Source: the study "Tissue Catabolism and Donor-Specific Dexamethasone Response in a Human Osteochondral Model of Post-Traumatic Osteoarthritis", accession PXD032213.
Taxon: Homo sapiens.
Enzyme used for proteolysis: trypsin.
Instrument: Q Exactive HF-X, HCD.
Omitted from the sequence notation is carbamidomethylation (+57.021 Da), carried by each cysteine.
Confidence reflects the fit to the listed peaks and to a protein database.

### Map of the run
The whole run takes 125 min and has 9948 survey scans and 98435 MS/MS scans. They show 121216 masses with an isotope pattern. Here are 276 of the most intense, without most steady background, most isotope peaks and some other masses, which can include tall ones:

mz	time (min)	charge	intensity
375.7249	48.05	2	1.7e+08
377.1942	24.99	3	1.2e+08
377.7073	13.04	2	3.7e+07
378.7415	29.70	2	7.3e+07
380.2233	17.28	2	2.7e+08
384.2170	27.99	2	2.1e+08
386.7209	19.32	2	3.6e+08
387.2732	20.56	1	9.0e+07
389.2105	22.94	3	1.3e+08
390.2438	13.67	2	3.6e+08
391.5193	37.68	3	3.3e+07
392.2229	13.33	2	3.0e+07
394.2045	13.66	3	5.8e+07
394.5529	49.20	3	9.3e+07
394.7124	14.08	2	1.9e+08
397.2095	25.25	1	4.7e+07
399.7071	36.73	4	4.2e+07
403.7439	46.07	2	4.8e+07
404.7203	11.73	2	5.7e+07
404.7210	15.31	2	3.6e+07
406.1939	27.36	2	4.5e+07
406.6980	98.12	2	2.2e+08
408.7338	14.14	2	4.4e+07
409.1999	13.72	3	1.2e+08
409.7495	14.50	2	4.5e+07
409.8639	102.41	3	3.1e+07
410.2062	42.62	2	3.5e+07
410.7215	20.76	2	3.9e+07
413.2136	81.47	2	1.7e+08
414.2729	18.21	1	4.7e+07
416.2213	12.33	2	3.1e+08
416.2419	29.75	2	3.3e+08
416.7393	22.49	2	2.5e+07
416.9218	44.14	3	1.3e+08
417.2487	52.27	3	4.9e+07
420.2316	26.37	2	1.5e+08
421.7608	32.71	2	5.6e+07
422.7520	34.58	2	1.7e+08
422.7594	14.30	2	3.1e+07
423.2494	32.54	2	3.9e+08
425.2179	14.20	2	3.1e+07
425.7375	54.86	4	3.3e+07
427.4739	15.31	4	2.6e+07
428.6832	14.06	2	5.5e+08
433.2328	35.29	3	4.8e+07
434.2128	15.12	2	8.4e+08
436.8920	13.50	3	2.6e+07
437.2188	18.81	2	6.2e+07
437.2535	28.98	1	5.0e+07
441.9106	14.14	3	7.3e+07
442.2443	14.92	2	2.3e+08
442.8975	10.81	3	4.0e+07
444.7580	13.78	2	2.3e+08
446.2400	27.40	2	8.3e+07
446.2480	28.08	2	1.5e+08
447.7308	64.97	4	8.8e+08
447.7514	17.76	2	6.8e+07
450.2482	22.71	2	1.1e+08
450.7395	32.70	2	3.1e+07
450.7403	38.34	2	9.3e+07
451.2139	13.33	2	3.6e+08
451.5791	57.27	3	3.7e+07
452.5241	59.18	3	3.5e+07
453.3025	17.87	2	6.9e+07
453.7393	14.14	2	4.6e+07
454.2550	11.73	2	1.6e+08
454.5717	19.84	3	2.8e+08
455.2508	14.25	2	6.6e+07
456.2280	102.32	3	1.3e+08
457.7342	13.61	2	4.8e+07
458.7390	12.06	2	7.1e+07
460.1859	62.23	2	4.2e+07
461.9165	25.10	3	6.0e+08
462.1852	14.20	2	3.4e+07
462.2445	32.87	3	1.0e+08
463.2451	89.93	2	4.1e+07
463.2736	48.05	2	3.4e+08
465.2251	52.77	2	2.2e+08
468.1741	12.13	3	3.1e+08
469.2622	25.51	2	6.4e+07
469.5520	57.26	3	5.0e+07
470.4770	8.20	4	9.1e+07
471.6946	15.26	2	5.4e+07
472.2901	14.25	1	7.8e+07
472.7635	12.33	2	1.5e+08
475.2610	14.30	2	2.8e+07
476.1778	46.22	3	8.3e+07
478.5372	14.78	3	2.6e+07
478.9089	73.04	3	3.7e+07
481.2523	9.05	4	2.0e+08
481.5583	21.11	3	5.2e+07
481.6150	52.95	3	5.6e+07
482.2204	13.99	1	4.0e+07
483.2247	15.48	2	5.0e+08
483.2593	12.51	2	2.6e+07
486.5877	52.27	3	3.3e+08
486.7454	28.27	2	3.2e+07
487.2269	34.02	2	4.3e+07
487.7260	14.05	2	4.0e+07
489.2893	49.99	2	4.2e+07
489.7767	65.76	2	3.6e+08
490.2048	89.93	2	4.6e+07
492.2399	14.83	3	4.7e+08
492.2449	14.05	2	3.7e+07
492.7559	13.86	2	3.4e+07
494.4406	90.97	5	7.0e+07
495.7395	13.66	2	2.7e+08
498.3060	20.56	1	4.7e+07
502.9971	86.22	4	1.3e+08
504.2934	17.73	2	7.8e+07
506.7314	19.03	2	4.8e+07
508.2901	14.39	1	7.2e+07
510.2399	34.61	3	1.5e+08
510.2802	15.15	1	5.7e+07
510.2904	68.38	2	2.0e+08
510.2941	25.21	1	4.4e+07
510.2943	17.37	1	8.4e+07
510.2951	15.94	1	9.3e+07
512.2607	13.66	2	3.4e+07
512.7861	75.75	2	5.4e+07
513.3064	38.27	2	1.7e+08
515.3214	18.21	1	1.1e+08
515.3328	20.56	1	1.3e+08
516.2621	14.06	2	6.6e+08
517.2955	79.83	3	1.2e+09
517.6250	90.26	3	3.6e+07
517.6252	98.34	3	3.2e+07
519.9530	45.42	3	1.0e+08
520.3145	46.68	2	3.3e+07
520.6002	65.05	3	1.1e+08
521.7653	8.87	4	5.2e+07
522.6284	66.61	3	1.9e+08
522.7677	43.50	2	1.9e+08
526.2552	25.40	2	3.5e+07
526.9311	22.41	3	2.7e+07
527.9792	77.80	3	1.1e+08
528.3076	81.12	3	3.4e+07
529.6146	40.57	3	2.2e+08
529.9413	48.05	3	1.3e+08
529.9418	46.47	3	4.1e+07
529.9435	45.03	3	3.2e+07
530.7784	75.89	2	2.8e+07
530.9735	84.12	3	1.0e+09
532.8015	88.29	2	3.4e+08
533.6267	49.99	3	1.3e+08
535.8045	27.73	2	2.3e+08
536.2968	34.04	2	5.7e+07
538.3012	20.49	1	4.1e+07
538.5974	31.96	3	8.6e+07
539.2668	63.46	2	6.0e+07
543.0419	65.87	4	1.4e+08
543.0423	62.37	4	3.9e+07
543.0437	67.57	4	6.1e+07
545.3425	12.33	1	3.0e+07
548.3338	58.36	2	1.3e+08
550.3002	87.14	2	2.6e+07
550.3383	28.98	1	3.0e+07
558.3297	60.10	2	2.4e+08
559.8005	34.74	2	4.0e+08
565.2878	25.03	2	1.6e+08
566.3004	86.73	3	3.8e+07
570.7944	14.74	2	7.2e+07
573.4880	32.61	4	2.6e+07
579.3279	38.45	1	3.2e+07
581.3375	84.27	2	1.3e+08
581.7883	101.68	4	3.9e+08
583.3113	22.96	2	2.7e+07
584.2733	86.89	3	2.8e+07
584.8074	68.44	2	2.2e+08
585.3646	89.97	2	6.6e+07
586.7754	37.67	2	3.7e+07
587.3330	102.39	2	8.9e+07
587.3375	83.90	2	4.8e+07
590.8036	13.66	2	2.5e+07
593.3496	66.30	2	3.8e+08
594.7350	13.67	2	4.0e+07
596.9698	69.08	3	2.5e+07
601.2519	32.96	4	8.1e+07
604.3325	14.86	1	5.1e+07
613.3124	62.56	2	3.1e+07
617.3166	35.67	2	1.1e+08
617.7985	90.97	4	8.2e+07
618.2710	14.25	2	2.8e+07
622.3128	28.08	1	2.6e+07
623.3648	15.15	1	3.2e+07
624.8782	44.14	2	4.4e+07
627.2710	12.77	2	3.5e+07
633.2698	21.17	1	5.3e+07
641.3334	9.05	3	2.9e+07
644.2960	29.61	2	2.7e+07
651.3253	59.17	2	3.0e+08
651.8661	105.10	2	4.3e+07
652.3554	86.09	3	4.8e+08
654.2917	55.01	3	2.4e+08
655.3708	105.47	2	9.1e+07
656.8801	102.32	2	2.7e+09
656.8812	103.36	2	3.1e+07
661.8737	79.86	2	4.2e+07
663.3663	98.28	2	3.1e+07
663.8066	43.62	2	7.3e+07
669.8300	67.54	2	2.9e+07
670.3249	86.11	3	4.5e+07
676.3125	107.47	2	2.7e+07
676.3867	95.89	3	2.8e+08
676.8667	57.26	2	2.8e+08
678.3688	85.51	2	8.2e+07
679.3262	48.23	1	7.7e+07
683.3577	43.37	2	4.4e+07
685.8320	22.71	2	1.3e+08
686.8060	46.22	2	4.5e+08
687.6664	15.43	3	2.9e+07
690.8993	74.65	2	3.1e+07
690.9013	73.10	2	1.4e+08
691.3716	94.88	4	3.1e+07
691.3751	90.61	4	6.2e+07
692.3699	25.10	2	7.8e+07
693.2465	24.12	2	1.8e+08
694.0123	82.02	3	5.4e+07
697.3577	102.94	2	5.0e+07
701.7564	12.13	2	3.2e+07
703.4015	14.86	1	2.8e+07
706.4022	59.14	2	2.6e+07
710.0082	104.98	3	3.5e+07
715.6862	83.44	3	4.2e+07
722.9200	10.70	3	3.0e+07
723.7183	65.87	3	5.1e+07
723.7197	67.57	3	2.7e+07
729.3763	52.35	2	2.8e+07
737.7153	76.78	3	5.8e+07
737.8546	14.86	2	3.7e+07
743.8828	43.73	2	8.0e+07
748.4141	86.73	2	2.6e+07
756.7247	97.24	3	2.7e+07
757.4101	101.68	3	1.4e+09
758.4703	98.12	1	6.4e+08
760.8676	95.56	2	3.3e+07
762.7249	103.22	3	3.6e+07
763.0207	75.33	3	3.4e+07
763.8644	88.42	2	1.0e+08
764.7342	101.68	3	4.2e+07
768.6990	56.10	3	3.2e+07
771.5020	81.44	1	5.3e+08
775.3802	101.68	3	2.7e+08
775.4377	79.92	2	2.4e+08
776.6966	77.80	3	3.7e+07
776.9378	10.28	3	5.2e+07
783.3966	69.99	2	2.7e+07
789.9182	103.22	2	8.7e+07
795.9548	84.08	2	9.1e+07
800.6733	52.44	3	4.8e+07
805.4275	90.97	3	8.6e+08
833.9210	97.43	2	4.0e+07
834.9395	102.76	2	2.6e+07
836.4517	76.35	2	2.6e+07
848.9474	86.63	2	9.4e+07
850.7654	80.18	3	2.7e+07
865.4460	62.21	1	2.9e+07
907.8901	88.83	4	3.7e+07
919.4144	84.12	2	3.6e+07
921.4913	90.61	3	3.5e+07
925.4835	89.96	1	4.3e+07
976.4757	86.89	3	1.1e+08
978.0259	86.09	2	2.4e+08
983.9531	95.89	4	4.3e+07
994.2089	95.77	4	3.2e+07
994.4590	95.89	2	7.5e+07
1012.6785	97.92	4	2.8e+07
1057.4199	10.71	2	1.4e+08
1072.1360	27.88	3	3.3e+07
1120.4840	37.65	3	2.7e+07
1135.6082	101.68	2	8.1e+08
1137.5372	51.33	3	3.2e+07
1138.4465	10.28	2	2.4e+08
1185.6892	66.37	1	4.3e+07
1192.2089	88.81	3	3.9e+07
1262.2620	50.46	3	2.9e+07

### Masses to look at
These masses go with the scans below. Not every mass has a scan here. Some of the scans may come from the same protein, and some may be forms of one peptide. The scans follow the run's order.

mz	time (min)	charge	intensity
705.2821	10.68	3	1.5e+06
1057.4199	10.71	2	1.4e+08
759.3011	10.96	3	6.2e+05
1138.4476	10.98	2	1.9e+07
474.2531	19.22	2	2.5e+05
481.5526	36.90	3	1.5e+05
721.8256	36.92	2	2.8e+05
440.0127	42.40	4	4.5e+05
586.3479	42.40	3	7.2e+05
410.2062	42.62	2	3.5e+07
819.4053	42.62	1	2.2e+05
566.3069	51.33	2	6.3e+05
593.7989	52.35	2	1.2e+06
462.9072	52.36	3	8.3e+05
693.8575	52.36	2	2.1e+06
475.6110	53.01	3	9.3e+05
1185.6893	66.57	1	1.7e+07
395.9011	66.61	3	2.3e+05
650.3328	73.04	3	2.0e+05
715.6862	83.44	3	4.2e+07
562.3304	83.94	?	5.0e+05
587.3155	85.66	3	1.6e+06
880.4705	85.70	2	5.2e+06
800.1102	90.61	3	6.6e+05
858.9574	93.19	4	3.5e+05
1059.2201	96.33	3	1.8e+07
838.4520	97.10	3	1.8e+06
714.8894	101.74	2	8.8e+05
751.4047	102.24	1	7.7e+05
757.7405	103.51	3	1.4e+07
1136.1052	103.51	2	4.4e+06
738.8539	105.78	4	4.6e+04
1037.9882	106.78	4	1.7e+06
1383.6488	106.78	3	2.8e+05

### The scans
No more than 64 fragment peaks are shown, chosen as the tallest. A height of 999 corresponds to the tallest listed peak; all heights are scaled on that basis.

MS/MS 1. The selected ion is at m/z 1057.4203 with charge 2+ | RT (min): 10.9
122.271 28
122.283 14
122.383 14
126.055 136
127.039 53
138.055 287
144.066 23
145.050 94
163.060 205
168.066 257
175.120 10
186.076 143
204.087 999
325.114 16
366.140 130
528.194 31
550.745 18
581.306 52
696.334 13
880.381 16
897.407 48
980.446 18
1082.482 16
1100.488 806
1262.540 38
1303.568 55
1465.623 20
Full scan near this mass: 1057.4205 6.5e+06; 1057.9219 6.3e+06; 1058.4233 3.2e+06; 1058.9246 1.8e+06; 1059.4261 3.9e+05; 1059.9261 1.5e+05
ID: SN(HexNAc2Hex5)DSGVYR [90%]
From: Aggrecan core protein (ACAN, P16112)
Assigned peaks: {"HexNAc oxonium": 204.087, "Y1": 1100.488, "HexNAc fragment oxonium": 138.055, "HexNAc-2H2O oxonium": 168.066, "HexNAc-H2O oxonium": 186.076, "HexHexNAc oxonium": 366.140, "Y2": 1303.568, "y5": 581.306, "Y0": 897.407, "Hex2HexNAc oxonium": 528.194, "HexNAc fragment oxonium": 144.066, "Y3": 1465.623, "Y1++": 550.745, "y6": 696.334, "y1": 175.120}

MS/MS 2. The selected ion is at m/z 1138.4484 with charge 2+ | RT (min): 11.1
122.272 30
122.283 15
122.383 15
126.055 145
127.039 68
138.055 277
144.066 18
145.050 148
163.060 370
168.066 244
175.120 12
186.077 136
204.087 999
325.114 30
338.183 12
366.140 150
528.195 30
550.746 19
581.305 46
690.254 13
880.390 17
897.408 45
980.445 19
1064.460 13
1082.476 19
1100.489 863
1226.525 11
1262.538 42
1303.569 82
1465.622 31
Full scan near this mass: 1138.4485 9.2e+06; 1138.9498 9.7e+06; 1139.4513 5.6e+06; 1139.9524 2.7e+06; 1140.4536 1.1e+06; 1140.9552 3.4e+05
ID: SN(HexNAc2Hex6)DSGVYR [90%]
From: Aggrecan core protein (ACAN, P16112)
Assigned peaks: {"HexNAc oxonium": 204.087, "Y1": 1100.489, "HexNAc fragment oxonium": 138.055, "HexNAc-2H2O oxonium": 168.066, "HexHexNAc oxonium": 366.140, "HexNAc-H2O oxonium": 186.077, "Y2": 1303.569, "y5": 581.305, "Y0": 897.408, "Y3": 1465.622, "Hex2HexNAc oxonium": 528.195, "Y1++": 550.746, "HexNAc fragment oxonium": 144.066, "y1": 175.120, "y2": 338.183}

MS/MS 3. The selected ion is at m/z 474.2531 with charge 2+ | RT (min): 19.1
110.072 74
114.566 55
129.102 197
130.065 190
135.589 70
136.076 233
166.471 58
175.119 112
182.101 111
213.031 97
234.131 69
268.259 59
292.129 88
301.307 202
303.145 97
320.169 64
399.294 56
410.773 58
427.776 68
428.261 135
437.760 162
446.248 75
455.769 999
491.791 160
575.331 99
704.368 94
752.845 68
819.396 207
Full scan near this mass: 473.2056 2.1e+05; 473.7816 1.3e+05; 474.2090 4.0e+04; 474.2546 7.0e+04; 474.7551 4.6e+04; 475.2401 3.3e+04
ID: KDEFPGVR [99%]
From: Aggrecan core protein (ACAN, P16112)
Assigned peaks: {"y7": 819.396, "y4": 428.261, "y1": 175.119, "y5": 575.331, "y6": 704.368}

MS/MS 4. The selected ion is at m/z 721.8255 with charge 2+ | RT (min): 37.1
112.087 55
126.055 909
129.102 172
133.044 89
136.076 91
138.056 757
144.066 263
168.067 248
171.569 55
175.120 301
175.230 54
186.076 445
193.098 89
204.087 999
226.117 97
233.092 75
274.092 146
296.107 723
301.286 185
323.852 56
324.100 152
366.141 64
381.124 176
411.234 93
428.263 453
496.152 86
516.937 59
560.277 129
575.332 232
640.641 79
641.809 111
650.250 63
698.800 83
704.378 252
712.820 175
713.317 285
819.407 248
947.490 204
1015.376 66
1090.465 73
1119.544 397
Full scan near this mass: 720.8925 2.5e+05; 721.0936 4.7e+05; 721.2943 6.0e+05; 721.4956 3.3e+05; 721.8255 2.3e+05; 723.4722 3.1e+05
Compared with scan 3, this peptide measures about 495.14 Da heavier. Recurring here: scan 3's y1, y4, y5, y6 and y7.
ID: CYGDKDEFPGVR [99%]
From: Aggrecan core protein (ACAN, P16112)
Assigned peaks: {"a2": 296.107, "y4": 428.263, "y10": 1119.544, "y1": 175.120, "p-NH3++": 713.317, "y6": 704.378, "y7": 819.407, "y5": 575.332, "y8": 947.490, "b3": 381.124, "p-H2O++": 712.820, "b2": 324.100, "y10++": 560.277, "y11++": 641.809, "y4-NH3": 411.234, "Imm-Y": 136.076, "a1": 133.044, "b4": 496.152, "Imm-R-NH3": 112.087}

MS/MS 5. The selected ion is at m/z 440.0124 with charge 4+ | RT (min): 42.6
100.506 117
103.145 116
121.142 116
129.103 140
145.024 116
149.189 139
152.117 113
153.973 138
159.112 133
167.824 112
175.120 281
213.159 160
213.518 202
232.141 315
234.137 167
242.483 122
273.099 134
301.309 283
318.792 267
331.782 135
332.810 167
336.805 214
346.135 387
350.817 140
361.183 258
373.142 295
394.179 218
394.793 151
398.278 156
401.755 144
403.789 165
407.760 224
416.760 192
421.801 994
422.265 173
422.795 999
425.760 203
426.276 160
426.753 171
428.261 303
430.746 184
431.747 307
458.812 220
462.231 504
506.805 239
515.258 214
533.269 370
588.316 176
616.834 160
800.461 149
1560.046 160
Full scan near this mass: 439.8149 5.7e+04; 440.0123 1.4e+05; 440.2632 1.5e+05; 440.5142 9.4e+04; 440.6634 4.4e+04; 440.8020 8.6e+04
ID: VSKEKEVVLLVATEGR [90%]
From: Aggrecan core protein (ACAN, P16112)
Assigned peaks: {"y4": 462.231, "y5": 533.269, "y2": 232.141, "y1": 175.120, "y3": 361.183, "b9++": 506.805, "y5-H2O": 515.258, "a2": 159.112}

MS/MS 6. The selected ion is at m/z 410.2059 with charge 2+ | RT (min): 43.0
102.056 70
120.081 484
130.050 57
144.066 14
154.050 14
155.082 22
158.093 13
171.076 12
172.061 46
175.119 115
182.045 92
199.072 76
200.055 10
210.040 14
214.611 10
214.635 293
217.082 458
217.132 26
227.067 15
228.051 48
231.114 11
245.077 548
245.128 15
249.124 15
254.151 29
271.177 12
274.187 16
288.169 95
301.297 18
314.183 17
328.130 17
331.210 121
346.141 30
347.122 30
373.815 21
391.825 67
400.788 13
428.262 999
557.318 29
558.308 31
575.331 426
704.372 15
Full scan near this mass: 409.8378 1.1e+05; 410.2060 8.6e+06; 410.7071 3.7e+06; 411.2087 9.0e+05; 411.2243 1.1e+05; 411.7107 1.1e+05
Against scan 3, this peptide measures about 128.09 Da lighter. The peaks in common include that scan's y1, y4, y5 and y6.
ID: DEFPGVR [99%]
From: Aggrecan core protein (ACAN, P16112)
Assigned peaks: {"y4": 428.262, "b2": 245.077, "Imm-F": 120.081, "a2": 217.082, "y5": 575.331, "y4++": 214.635, "y3": 331.210, "y1": 175.119, "y5++": 288.169, "Imm-E": 102.056, "y5-NH3": 558.308, "PGV internal": 254.151, "PG internal": 155.082, "y3-NH3": 314.183, "y2": 274.187, "b2-H2O": 227.067, "y6": 704.372, "FP internal": 245.128, "y1-NH3": 158.093}

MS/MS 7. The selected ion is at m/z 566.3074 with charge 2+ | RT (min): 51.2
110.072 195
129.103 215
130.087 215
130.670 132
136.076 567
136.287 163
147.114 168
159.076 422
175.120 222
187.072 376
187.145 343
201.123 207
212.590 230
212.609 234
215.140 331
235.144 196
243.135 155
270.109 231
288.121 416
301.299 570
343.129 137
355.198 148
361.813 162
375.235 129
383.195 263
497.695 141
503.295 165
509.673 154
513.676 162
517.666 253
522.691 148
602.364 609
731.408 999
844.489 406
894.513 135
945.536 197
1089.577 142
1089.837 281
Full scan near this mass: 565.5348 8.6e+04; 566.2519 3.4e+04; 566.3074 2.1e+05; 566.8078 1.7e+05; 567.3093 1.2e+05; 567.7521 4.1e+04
ID: DATLEVQSLR [99%]
From: Aggrecan core protein (ACAN, P16112)
Assigned peaks: {"y6": 731.408, "y5": 602.364, "a2": 159.076, "b3": 288.121, "y7": 844.489, "b2": 187.072, "TL-CO internal": 187.145, "TL internal": 215.140, "b4-H2O": 383.195, "b3-H2O": 270.109, "y1": 175.120, "SL internal": 201.123, "y8": 945.536, "y4": 503.295, "LE internal": 243.135, "y3": 375.235}

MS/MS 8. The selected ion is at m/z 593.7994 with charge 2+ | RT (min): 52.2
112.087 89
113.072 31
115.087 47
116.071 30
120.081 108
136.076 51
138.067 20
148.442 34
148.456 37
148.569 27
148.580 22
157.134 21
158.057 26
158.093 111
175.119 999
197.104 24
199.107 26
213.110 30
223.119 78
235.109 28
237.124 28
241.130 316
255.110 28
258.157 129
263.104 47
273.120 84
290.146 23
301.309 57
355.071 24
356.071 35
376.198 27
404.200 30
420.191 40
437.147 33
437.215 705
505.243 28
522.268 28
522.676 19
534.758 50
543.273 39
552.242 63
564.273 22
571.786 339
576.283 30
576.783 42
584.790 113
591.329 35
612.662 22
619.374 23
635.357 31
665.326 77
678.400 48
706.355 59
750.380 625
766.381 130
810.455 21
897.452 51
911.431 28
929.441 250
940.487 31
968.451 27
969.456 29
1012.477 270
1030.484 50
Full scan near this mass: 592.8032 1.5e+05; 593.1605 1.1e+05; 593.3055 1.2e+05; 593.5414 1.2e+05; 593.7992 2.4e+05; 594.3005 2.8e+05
ID: TRYTLDFDR [99%]
From: Aggrecan core protein (ACAN, P16112)
Assigned peaks: {"y1": 175.119, "y3": 437.215, "b6": 750.380, "b2-NH3": 241.130, "b8": 1012.477, "y7": 929.441, "y6": 766.381, "b2": 258.157, "p-H2O++": 584.790, "y1-NH3": 158.093, "Imm-F": 120.081, "Imm-R-NH3": 112.087, "y2-NH3": 273.120, "y5": 665.326, "y4": 552.242, "Imm-Y": 136.076, "b7": 897.452, "y8-NH3++": 534.758, "DF internal": 263.104, "y3-NH3": 420.191, "y8++": 543.273, "b5": 635.357, "DF-CO internal": 235.109, "b4-NH3": 505.243, "b4": 522.268, "y7-H2O": 911.431, "y2": 290.146}

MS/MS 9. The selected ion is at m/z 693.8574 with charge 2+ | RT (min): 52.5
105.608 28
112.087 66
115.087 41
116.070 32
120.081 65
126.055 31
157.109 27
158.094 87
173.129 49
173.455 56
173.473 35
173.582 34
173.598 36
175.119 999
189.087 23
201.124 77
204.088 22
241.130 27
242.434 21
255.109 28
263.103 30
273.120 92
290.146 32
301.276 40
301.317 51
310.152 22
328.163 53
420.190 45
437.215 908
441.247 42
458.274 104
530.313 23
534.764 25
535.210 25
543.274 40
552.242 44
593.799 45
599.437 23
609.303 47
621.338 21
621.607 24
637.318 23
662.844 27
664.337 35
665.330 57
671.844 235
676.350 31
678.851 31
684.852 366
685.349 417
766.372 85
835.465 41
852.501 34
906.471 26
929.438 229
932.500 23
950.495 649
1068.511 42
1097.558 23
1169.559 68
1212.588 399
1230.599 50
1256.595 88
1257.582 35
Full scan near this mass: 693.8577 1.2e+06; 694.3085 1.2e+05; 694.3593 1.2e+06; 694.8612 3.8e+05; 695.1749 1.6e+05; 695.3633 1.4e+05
Compared with scan 8, the neutral mass is about 200.12 Da heavier. The two peak together, so the shorter may have broken off the longer in the ion source. The peaks in common include that scan's y1, y2, y3, y4, y5, y6, y7 and y8++. Moved by the same mass: scan 8's b2 to 458.274 (b4 here), b5 to 835.465 (b7 here), b6 to 950.495 (b8 here), b7 to 1097.558 (b9 here), b8 to 1212.588 (b10 here).
ID: ISTRYTLDFDR [99%]
From: Aggrecan core protein (ACAN, P16112)
Assigned peaks: {"y1": 175.119, "y3": 437.215, "b8": 950.495, "p-NH3++": 685.349, "b10": 1212.588, "p-H2O++": 684.852, "y7": 929.438, "b4": 458.274, "y2-NH3": 273.120, "y10-NH3": 1256.595, "y1-NH3": 158.094, "y6": 766.372, "b2": 201.124, "y9-NH3": 1169.559, "Imm-R-NH3": 112.087, "Imm-F": 120.081, "y5": 665.330, "a2": 173.129, "y9++": 593.799, "y3-NH3": 420.190, "y4": 552.242, "y8-NH3": 1068.511, "b4-NH3": 441.247, "b7": 835.465, "y8++": 543.274, "y2": 290.146, "DF internal": 263.103, "y1-H2O": 157.109, "y8-NH3++": 534.764, "y10++": 637.318, "b9": 1097.558, "ST internal": 189.087, "b5": 621.338}

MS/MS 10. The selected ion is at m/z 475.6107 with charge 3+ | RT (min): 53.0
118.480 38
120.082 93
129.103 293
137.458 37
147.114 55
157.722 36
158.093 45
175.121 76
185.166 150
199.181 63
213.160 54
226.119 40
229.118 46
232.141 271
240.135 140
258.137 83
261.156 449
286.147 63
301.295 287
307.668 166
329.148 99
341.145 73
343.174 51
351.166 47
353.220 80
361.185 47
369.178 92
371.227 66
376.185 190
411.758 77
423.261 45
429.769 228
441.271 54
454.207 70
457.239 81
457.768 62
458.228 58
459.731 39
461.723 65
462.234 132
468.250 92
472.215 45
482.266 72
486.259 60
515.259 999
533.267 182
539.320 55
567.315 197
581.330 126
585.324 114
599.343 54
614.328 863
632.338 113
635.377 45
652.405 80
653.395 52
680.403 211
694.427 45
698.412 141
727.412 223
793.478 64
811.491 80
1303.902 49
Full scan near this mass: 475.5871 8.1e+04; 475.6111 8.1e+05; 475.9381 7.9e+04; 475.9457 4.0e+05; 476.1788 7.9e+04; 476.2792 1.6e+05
ID: no peptide assigned

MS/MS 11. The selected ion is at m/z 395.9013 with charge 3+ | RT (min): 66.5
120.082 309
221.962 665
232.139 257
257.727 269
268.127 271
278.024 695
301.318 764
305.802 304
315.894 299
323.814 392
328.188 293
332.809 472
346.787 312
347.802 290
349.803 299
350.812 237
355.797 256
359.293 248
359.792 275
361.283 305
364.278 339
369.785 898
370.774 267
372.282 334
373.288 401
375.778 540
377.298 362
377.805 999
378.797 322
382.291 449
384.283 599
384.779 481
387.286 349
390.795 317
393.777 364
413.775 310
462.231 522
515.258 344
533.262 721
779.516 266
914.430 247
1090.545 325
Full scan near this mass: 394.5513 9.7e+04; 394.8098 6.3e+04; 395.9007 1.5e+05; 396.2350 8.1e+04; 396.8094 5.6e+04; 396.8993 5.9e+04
Relative to scan 5, this peptide measures about 571.34 Da lighter. Shared peaks include scan 5's y2, y4 and y5.
ID: EVVLLVATEGR [90%]
From: Aggrecan core protein (ACAN, P16112)
Assigned peaks: {"y5": 533.262, "y4": 462.231, "y5-H2O": 515.258, "b3": 328.188, "y2": 232.139}

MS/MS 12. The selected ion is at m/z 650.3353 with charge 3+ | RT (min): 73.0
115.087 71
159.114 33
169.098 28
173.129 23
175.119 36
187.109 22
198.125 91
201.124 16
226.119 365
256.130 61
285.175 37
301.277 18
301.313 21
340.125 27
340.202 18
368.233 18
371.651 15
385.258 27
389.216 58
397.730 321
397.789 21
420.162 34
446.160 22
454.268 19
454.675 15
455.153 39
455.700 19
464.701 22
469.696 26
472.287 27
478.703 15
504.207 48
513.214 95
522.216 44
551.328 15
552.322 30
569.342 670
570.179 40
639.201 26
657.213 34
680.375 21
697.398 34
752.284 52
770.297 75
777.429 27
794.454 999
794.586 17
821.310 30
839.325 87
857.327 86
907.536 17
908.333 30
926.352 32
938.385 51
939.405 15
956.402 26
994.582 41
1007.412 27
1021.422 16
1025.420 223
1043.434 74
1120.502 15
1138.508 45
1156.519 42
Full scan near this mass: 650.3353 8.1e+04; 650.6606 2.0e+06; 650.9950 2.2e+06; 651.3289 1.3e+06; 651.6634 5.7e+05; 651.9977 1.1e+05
ID: SDHDNSLSVSIPQPSPLR [99%]
From: Aggrecan core protein (ACAN, P16112)
Assigned peaks: {"y7": 794.454, "y5": 569.342, "PQ internal": 226.119, "y7++": 397.730, "b10-NH3": 1025.420, "b10-NH3++": 513.214, "PQ-CO internal": 198.125, "b8-NH3": 839.325, "y7-NH3++": 389.216, "b7-NH3": 752.284, "b9-NH3": 938.385, "b11-NH3": 1138.508, "y9": 994.582, "b4": 455.153, "y5++": 285.175, "y1": 175.119, "y6": 697.398, "b8-NH3++": 420.162, "SV-CO internal": 159.114, "y5-NH3": 552.322, "SV-H2O internal": 169.098, "y3": 385.258, "b3": 340.125, "y4": 472.287, "y7-NH3": 777.429, "b6-NH3": 639.201, "b9-NH3++": 469.696, "SL-CO internal": 173.129, "SV internal": 187.109, "y6-NH3": 680.375, "y8++": 454.268, "y6-H2O++": 340.202, "y3-NH3": 368.233, "y8": 907.536, "SL internal": 201.124, "y5-H2O": 551.328}

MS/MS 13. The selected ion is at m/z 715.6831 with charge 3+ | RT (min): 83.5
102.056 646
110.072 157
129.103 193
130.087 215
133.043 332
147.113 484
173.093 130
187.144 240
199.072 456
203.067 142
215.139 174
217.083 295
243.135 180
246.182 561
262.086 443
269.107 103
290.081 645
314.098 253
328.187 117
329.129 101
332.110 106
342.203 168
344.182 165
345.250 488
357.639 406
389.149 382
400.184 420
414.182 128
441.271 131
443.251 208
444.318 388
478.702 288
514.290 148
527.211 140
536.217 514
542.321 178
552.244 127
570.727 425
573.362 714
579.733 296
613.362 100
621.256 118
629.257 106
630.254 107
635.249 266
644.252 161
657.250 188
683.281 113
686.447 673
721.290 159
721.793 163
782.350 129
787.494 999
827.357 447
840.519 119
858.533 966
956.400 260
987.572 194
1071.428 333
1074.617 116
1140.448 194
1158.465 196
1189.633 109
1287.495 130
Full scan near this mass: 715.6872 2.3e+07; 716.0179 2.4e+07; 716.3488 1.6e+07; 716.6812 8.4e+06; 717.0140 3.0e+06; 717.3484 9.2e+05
ID: CEVMHGIEDSEATLEVVVK [99%]
From: Aggrecan core protein (ACAN, P16112)
Assigned peaks: {"y7": 787.494, "y8": 858.533, "y5": 573.362, "y6": 686.447, "Imm-E": 102.056, "b2": 290.081, "y2": 246.182, "b9++": 536.217, "y3": 345.250, "y1": 147.113, "SE-H2O internal": 199.072, "b7": 827.357, "a2": 262.086, "b10-H2O++": 570.727, "b6++": 357.639, "y4": 444.318, "b3": 389.149, "b9": 1071.428, "a1": 133.043, "b10++": 579.733, "SE internal": 217.083, "b8++": 478.702, "b11-H2O++": 635.249, "b8": 956.400, "EDS-H2O internal": 314.098, "TL-CO internal": 187.144, "y1-NH3": 130.087, "TLEV internal": 443.251, "b10": 1158.465, "y9": 987.572, "b10-H2O": 1140.448, "y1-H2O": 129.103, "b5": 657.250, "IE internal": 243.135, "TL internal": 215.139, "LEV internal": 342.203, "TLE internal": 344.182, "b13-H2O++ iso1": 721.793, "b11++": 644.252, "b13-H2O++": 721.290, "Imm-H": 110.072, "DS internal": 203.067, "b9-H2O++": 527.211, "LEVV internal": 441.271, "b11": 1287.495, "AT internal": 173.093, "b7++": 414.182, "y8-H2O": 840.519, "EVV internal": 328.187, "y11": 1189.633, "EDS internal": 332.110, "a5": 629.257, "MH internal": 269.107, "b5++": 329.129}

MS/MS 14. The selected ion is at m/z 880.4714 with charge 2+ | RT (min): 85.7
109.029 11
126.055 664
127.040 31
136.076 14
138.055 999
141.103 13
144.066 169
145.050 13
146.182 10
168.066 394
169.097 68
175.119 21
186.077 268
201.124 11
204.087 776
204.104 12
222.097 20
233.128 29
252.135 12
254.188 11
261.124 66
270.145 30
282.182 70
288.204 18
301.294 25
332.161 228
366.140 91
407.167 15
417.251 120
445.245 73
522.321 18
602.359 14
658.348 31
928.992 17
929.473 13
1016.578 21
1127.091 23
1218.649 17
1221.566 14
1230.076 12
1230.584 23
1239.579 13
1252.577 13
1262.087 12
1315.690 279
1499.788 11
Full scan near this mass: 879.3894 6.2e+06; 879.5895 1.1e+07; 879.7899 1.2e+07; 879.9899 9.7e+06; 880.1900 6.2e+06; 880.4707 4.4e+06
ID: YPAIPSDATLEVQSLR [99%]
From: Aggrecan core protein (ACAN, P16112)
Assigned peaks: {"y12": 1315.690, "b3": 332.161, "a4": 417.251, "b4": 445.245, "b2": 261.124, "y12++": 658.348, "a2": 233.128, "y9": 1016.578, "y1": 175.119, "y2": 288.204, "Imm-Y": 136.076, "y5": 602.359}

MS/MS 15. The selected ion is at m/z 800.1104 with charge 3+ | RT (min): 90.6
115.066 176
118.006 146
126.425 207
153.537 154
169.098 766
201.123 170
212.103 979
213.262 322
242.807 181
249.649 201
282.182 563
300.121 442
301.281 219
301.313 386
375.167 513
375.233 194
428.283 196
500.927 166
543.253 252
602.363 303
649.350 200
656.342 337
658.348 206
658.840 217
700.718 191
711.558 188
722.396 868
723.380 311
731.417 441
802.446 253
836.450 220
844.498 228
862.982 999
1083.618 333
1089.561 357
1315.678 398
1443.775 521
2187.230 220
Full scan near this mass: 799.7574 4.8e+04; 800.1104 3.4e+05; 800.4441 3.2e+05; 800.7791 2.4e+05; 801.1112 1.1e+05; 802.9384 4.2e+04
Against scan 14, the neutral mass is about 638.38 Da heavier. The peaks in common include scan 14's y5, y12 and y12++. Moved by the same mass: that scan's b4 to 1083.618 (b10 here).
ID: KVSLPNYPAIPSDATLEVQSLR [90%]
From: Aggrecan core protein (ACAN, P16112)
Assigned peaks: {"PAI internal": 282.182, "PNY internal": 375.167, "PSD internal": 300.121, "y6": 731.417, "y12": 1315.678, "PNYPAI internal": 656.342, "b10": 1083.618, "y5": 602.363, "b7": 802.446, "PNYPA internal": 543.253, "y7": 844.498, "y12++": 658.348, "y12-H2O++": 649.350, "b4": 428.283, "y3": 375.233}

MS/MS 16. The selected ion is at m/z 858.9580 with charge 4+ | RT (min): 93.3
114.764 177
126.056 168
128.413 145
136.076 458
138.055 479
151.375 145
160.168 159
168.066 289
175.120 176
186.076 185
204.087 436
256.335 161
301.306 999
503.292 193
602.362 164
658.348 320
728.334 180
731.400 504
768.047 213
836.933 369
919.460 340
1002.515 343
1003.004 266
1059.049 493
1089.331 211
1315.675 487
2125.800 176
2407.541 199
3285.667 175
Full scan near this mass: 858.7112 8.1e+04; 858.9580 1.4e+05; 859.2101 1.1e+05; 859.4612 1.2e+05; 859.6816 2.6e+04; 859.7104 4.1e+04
ID: VRVN(deam)SAYQDKVSLPNYPAIPSDATLEVQSLR at M+1 [75%] / VRVNSAYQDKVSLPN(deam)YPAIPSDATLEVQSLR at M+1 [10%]
From: Aggrecan core protein (ACAN, P16112)
Assigned peaks for the first candidate: {"y6": 731.400, "b19++": 1059.049, "y12": 1315.675, "Imm-Y": 136.076, "b15++": 836.933, "b18++": 1002.515, "b8": 919.460, "y12++": 658.348, "y4": 503.292, "y1": 175.120, "y5": 602.362}

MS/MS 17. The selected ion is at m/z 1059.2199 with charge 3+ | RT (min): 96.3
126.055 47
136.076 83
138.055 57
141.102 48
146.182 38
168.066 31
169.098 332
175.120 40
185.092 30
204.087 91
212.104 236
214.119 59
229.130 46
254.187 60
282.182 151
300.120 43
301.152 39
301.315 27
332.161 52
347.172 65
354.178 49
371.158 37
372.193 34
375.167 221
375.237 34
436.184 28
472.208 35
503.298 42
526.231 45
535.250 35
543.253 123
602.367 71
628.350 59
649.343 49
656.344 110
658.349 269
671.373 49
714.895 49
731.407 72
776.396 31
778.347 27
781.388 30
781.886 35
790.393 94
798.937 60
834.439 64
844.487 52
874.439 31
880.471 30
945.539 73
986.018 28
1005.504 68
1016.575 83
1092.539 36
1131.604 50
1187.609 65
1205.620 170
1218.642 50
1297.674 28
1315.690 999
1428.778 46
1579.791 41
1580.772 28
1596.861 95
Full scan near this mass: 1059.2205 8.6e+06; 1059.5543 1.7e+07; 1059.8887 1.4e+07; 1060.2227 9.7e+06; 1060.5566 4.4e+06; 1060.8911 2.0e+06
Relative to scan 15, this peptide measures about 777.33 Da heavier. Shared peaks include that scan's y3, y5, y6, y7, y12 and y12++. Moved by the same mass: scan 15's b4 to 1205.620 (b11 here), b7 to 1579.791 (b14 here).
ID: VNSAYQDKVSLPNYPAIPSDATLEVQSLR [99%]
From: Aggrecan core protein (ACAN, P16112)
Assigned peaks: {"y12": 1315.690, "PA internal": 169.098, "y12++": 658.349, "PN internal": 212.104, "PNY internal": 375.167, "b11": 1205.620, "PAI internal": 282.182, "PNYPAI internal": 656.344, "y15": 1596.861, "b14++": 790.393, "Imm-Y": 136.076, "y9": 1016.575, "y8": 945.539, "y6": 731.407, "y5": 602.367, "b9": 1005.504, "b11-H2O": 1187.609, "y15++": 798.937, "b2": 214.119, "y7": 844.487, "YPA internal": 332.161, "y11": 1218.642, "y10": 1131.604, "y12-H2O++": 649.343, "b4-H2O": 354.178, "y13++": 714.895, "PA-CO internal": 141.102, "y13": 1428.778, "PSD internal": 300.120, "y4": 503.298, "b14": 1579.791, "y1": 175.120, "b3": 301.152, "PSDA internal": 371.158, "b10": 1092.539, "PSDAT internal": 472.208, "b5": 535.250, "b14-NH3++": 781.886, "b4": 372.193, "y3": 375.237, "b16++": 874.439, "b14-H2O++": 781.388, "y16++": 880.471, "PS internal": 185.092, "y18++": 986.018, "y12-H2O": 1297.674, "NSAY internal": 436.184, "b7": 778.347}

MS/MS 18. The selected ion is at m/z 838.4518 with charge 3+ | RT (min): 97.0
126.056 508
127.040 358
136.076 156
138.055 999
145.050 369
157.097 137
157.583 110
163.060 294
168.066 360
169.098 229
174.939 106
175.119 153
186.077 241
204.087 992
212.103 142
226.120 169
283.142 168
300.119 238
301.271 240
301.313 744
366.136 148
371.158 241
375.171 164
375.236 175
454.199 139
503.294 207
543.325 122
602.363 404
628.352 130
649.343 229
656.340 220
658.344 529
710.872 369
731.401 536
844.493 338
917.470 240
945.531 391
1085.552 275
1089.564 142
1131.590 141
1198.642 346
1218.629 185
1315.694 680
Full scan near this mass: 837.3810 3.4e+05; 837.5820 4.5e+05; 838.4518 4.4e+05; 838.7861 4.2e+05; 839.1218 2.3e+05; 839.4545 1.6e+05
Against scan 15, this peptide measures about 115.02 Da heavier. The peaks in common include scan 15's y3, y5, y6, y7, y12 and y12++. Moved by the same mass: scan 15's b7 to 917.470 (b8 here), b10 to 1198.642 (b11 here).
ID: DKVSLPNYPAIPSDATLEVQSLR [99%]
From: Aggrecan core protein (ACAN, P16112)
Assigned peaks: {"y12": 1315.694, "y6": 731.401, "y12++": 658.344, "y5": 602.363, "y8": 945.531, "b11": 1198.642, "y7": 844.493, "b10": 1085.552, "PSDA internal": 371.158, "b8": 917.470, "PSD internal": 300.119, "y12-H2O++": 649.343, "PNYPAI internal": 656.340, "y4": 503.294, "y11": 1218.629, "y3": 375.236, "b2-H2O": 226.120, "Imm-Y": 136.076, "y1": 175.119, "y10": 1131.590}

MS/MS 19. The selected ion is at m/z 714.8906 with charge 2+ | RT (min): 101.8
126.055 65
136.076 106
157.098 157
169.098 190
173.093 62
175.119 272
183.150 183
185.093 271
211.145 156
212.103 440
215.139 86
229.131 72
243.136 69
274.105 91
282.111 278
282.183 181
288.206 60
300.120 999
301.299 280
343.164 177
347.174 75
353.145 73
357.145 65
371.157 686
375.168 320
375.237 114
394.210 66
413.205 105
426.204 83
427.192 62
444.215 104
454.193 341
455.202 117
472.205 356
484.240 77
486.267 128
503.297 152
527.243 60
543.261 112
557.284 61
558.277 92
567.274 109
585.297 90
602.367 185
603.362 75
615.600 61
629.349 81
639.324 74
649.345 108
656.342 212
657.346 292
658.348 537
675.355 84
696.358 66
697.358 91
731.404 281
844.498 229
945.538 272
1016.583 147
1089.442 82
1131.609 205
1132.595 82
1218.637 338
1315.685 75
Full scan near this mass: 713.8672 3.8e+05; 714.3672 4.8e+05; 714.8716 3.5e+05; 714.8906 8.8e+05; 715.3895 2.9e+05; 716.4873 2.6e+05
Against scan 7, the neutral mass is about 297.17 Da heavier. The peaks in common include scan 7's y1, y3, y4, y5, y6, y7 and y8. Shifted by that mass: that scan's b2 to 484.240 (b5 here), b3 to 585.297 (b6 here).
ID: IPSDATLEVQSLR [99%]
From: Aggrecan core protein (ACAN, P16112)
Assigned peaks: {"PSD internal": 300.120, "PSDA internal": 371.157, "y12++": 658.348, "PSDAT internal": 472.205, "y11": 1218.637, "y6": 731.404, "PSD-H2O internal": 282.111, "y8": 945.538, "y1": 175.119, "y7": 844.498, "y10": 1131.609, "y5": 602.367, "a2": 183.150, "b2": 211.145, "y4": 503.297, "y9": 1016.583, "y4-NH3": 486.267, "y3": 375.237, "b6-H2O": 567.274, "y12-H2O++": 649.345, "b4": 413.205, "SDA internal": 274.105, "b6": 585.297, "b5": 484.240, "y12": 1315.685, "y2": 288.206}

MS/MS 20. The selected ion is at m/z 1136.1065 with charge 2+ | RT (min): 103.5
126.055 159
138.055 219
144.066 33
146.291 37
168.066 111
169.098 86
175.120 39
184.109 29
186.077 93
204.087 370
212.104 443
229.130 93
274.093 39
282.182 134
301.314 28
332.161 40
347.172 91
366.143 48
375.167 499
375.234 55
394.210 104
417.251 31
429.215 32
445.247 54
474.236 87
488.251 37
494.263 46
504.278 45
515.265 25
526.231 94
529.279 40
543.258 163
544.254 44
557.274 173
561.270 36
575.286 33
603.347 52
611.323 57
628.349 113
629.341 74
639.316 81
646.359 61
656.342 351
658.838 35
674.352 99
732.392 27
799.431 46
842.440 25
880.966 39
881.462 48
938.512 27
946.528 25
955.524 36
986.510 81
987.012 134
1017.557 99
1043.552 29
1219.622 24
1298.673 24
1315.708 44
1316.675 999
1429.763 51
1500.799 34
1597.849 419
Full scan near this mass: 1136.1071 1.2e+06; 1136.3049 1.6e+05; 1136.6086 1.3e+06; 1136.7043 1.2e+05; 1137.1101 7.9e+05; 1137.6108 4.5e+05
ID: VSLPNYPAIPSDATLEVQ(deam)SLR [99%]
From: Aggrecan core protein (ACAN, P16112)
Assigned peaks: {"y12": 1316.675, "PNY internal": 375.167, "PN internal": 212.104, "y15": 1597.849, "b6-H2O": 656.342, "PNYPA internal": 543.258, "y18++ iso1": 987.012, "b3-H2O": 282.182, "y9": 1017.557, "b6": 674.352, "b2-H2O": 169.098, "y18++": 986.510, "a6": 646.359, "y3": 375.234, "YPAI internal": 445.247, "y5": 603.347, "y13": 1429.763, "y16++ iso1": 881.462, "y15++": 799.431, "b5-NH3": 494.263, "y4": 504.278, "YPA internal": 332.161, "y1": 175.120, "y16++": 880.966, "LPNY internal": 488.251, "b9": 955.524, "y12++": 658.838, "y14": 1500.799, "PN-CO internal": 184.109, "b9-NH3": 938.512, "y6": 732.392, "y8": 946.528, "b8": 842.440, "y11": 1219.622, "y12-H2O": 1298.673}

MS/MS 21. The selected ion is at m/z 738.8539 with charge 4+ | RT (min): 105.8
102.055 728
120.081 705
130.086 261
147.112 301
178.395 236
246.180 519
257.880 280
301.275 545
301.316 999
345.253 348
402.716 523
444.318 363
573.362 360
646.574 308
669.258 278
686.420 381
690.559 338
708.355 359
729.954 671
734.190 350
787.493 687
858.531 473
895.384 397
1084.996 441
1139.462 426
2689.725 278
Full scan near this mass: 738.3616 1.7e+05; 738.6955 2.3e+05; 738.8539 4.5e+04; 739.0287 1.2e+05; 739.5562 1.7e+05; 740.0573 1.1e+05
Relative to scan 13, this peptide measures about 807.36 Da heavier. Recurring here: that scan's y1, y2, y3, y4, y5, y7 and y8.
ID: NDSGVYRCEVM(ox)HGIEDSEATLEVVVK [90%]
From: Aggrecan core protein (ACAN, P16112)
Assigned peaks: {"Imm-E": 102.055, "y7": 787.493, "y2": 246.180, "y8": 858.531, "y4": 444.318, "y5": 573.362, "y3": 345.253, "y1": 147.112, "y1-NH3": 130.086}

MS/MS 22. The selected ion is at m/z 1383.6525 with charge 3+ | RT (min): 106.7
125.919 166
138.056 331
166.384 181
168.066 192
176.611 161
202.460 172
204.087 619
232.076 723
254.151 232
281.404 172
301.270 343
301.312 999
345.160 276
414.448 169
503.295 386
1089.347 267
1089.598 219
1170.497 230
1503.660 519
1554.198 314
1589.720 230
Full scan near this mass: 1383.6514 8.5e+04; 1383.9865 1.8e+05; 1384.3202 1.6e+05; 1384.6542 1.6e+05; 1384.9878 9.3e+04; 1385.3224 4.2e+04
ID: ACLQNSAIIATPEQLQAAYEDGFHQ(deam)CDAGWLADQTVR [25%] / ACLQNSAIIATPEQ(deam)LQAAYEDGFHQCDAGWLADQTVR [10%] / ACLQNSAIIATPEQLQ(deam)AAYEDGFHQCDAGWLADQTVR [10%]
From: Aggrecan core protein (ACAN, P16112), if the peptide is right
Assigned peaks for the first candidate: {"b2": 232.076, "y4": 503.295, "y27++": 1554.198, "b3": 345.160, "y28++": 1589.720, "y20++": 1170.497}

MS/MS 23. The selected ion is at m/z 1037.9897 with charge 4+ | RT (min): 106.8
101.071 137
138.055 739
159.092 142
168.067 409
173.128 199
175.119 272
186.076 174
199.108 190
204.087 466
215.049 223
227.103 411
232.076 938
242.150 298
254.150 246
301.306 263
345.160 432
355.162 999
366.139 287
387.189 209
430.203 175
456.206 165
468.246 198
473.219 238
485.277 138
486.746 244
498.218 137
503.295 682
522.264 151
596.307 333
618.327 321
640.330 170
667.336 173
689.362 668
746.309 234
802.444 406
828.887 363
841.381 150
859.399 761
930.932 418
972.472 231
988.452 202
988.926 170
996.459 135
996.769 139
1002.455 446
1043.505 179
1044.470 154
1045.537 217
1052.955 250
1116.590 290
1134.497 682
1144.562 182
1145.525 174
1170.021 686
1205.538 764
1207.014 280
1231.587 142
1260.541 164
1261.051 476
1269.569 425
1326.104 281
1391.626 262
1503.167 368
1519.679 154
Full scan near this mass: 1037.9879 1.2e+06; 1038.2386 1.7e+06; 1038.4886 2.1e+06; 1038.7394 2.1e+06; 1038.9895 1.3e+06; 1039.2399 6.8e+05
ID: ACLQN(deam)SAIIATPEQLQAAYEDGFHQCDAGWLADQTVR [90%] / ACLQ(deam)NSAIIATPEQLQAAYEDGFHQCDAGWLADQTVR [5%]
From: Aggrecan core protein (ACAN, P16112)
Assigned peaks for the first candidate: {"PEQ internal": 355.162, "b2": 232.076, "y21++": 1205.538, "b8": 859.399, "y20++": 1170.021, "y19++": 1134.497, "y4": 503.295, "y6": 689.362, "y22-NH3++": 1261.051, "y26+++": 1002.455, "b3": 345.160, "y22++": 1269.569, "y16++": 930.932, "PE internal": 227.103, "y7": 802.444, "y26++": 1503.167, "y14++": 828.887, "PEQLQ internal": 596.307, "y5": 618.327, "LQ internal": 242.150, "y10": 1116.590, "y23++": 1326.104, "y1": 175.119, "y12": 1391.626, "y18++": 1052.955, "b4": 473.219, "b7": 746.309, "b9": 972.472, "y9": 1045.537, "N(deam)SAI internal": 387.189, "y17++": 988.452, "PEQL internal": 468.246, "TP internal": 199.108, "b11": 1144.562, "b10": 1043.505, "TPEQ internal": 456.206, "y22-H2O++": 1260.541, "y13": 1519.679, "b8-H2O": 841.381, "Imm-W": 159.092, "y11": 1231.587, "y4-H2O": 485.277, "Imm-Q": 101.071}

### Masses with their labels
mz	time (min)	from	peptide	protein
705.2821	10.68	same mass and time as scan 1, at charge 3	SN(HexNAc2Hex5)DSGVYR	ACAN
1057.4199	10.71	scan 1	SN(HexNAc2Hex5)DSGVYR	ACAN
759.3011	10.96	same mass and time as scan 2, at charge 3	SN(HexNAc2Hex6)DSGVYR	ACAN
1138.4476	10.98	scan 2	SN(HexNAc2Hex6)DSGVYR	ACAN
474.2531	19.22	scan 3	KDEFPGVR	ACAN
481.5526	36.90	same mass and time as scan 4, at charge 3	CYGDKDEFPGVR	ACAN
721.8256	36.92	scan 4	CYGDKDEFPGVR	ACAN
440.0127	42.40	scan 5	VSKEKEVVLLVATEGR	ACAN
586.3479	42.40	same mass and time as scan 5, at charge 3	VSKEKEVVLLVATEGR	ACAN
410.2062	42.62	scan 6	DEFPGVR	ACAN
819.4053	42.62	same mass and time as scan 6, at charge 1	DEFPGVR	ACAN
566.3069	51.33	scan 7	DATLEVQSLR	ACAN
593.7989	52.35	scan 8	TRYTLDFDR	ACAN
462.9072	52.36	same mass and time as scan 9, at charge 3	ISTRYTLDFDR	ACAN
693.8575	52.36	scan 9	ISTRYTLDFDR	ACAN
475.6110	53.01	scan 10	unlabelled	-
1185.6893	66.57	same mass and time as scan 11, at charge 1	EVVLLVATEGR	ACAN
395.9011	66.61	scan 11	EVVLLVATEGR	ACAN
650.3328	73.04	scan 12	SDHDNSLSVSIPQPSPLR	ACAN
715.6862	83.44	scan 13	CEVMHGIEDSEATLEVVVK	ACAN
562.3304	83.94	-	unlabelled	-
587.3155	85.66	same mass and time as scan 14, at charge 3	YPAIPSDATLEVQSLR	ACAN
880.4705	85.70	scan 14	YPAIPSDATLEVQSLR	ACAN
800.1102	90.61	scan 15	KVSLPNYPAIPSDATLEVQSLR	ACAN
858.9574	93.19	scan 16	VRVN(deam)SAYQDKVSLPNYPAIPSDATLEVQSLR at M+1 (uncertain)	ACAN
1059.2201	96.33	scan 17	VNSAYQDKVSLPNYPAIPSDATLEVQSLR	ACAN
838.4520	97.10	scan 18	DKVSLPNYPAIPSDATLEVQSLR	ACAN
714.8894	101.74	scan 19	IPSDATLEVQSLR	ACAN
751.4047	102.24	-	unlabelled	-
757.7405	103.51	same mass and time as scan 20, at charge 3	VSLPNYPAIPSDATLEVQ(deam)SLR	ACAN
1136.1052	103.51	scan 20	VSLPNYPAIPSDATLEVQ(deam)SLR	ACAN
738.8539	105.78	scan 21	NDSGVYRCEVM(ox)HGIEDSEATLEVVVK	ACAN
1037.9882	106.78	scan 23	ACLQN(deam)SAIIATPEQLQAAYEDGFHQCDAGWLADQTVR (site uncertain)	ACAN
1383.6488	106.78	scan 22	ACLQNSAIIATPEQLQAAYEDGFHQ(deam)CDAGWLADQTVR (only a guess)	ACAN, if the peptide is right

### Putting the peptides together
- Scans 1, 2, 3, 4, 5, 6, 7, 8, 9, 11, 12, 13, 14, 15, 16, 17, 18, 19, 20, 21 and 23: 20 peptides of Aggrecan core protein (ACAN, P16112). These scans cover residues 23-40, 78-151, 160-170, 174-210 and 220-231 of its 2530 residues. Scan 22 may belong here too.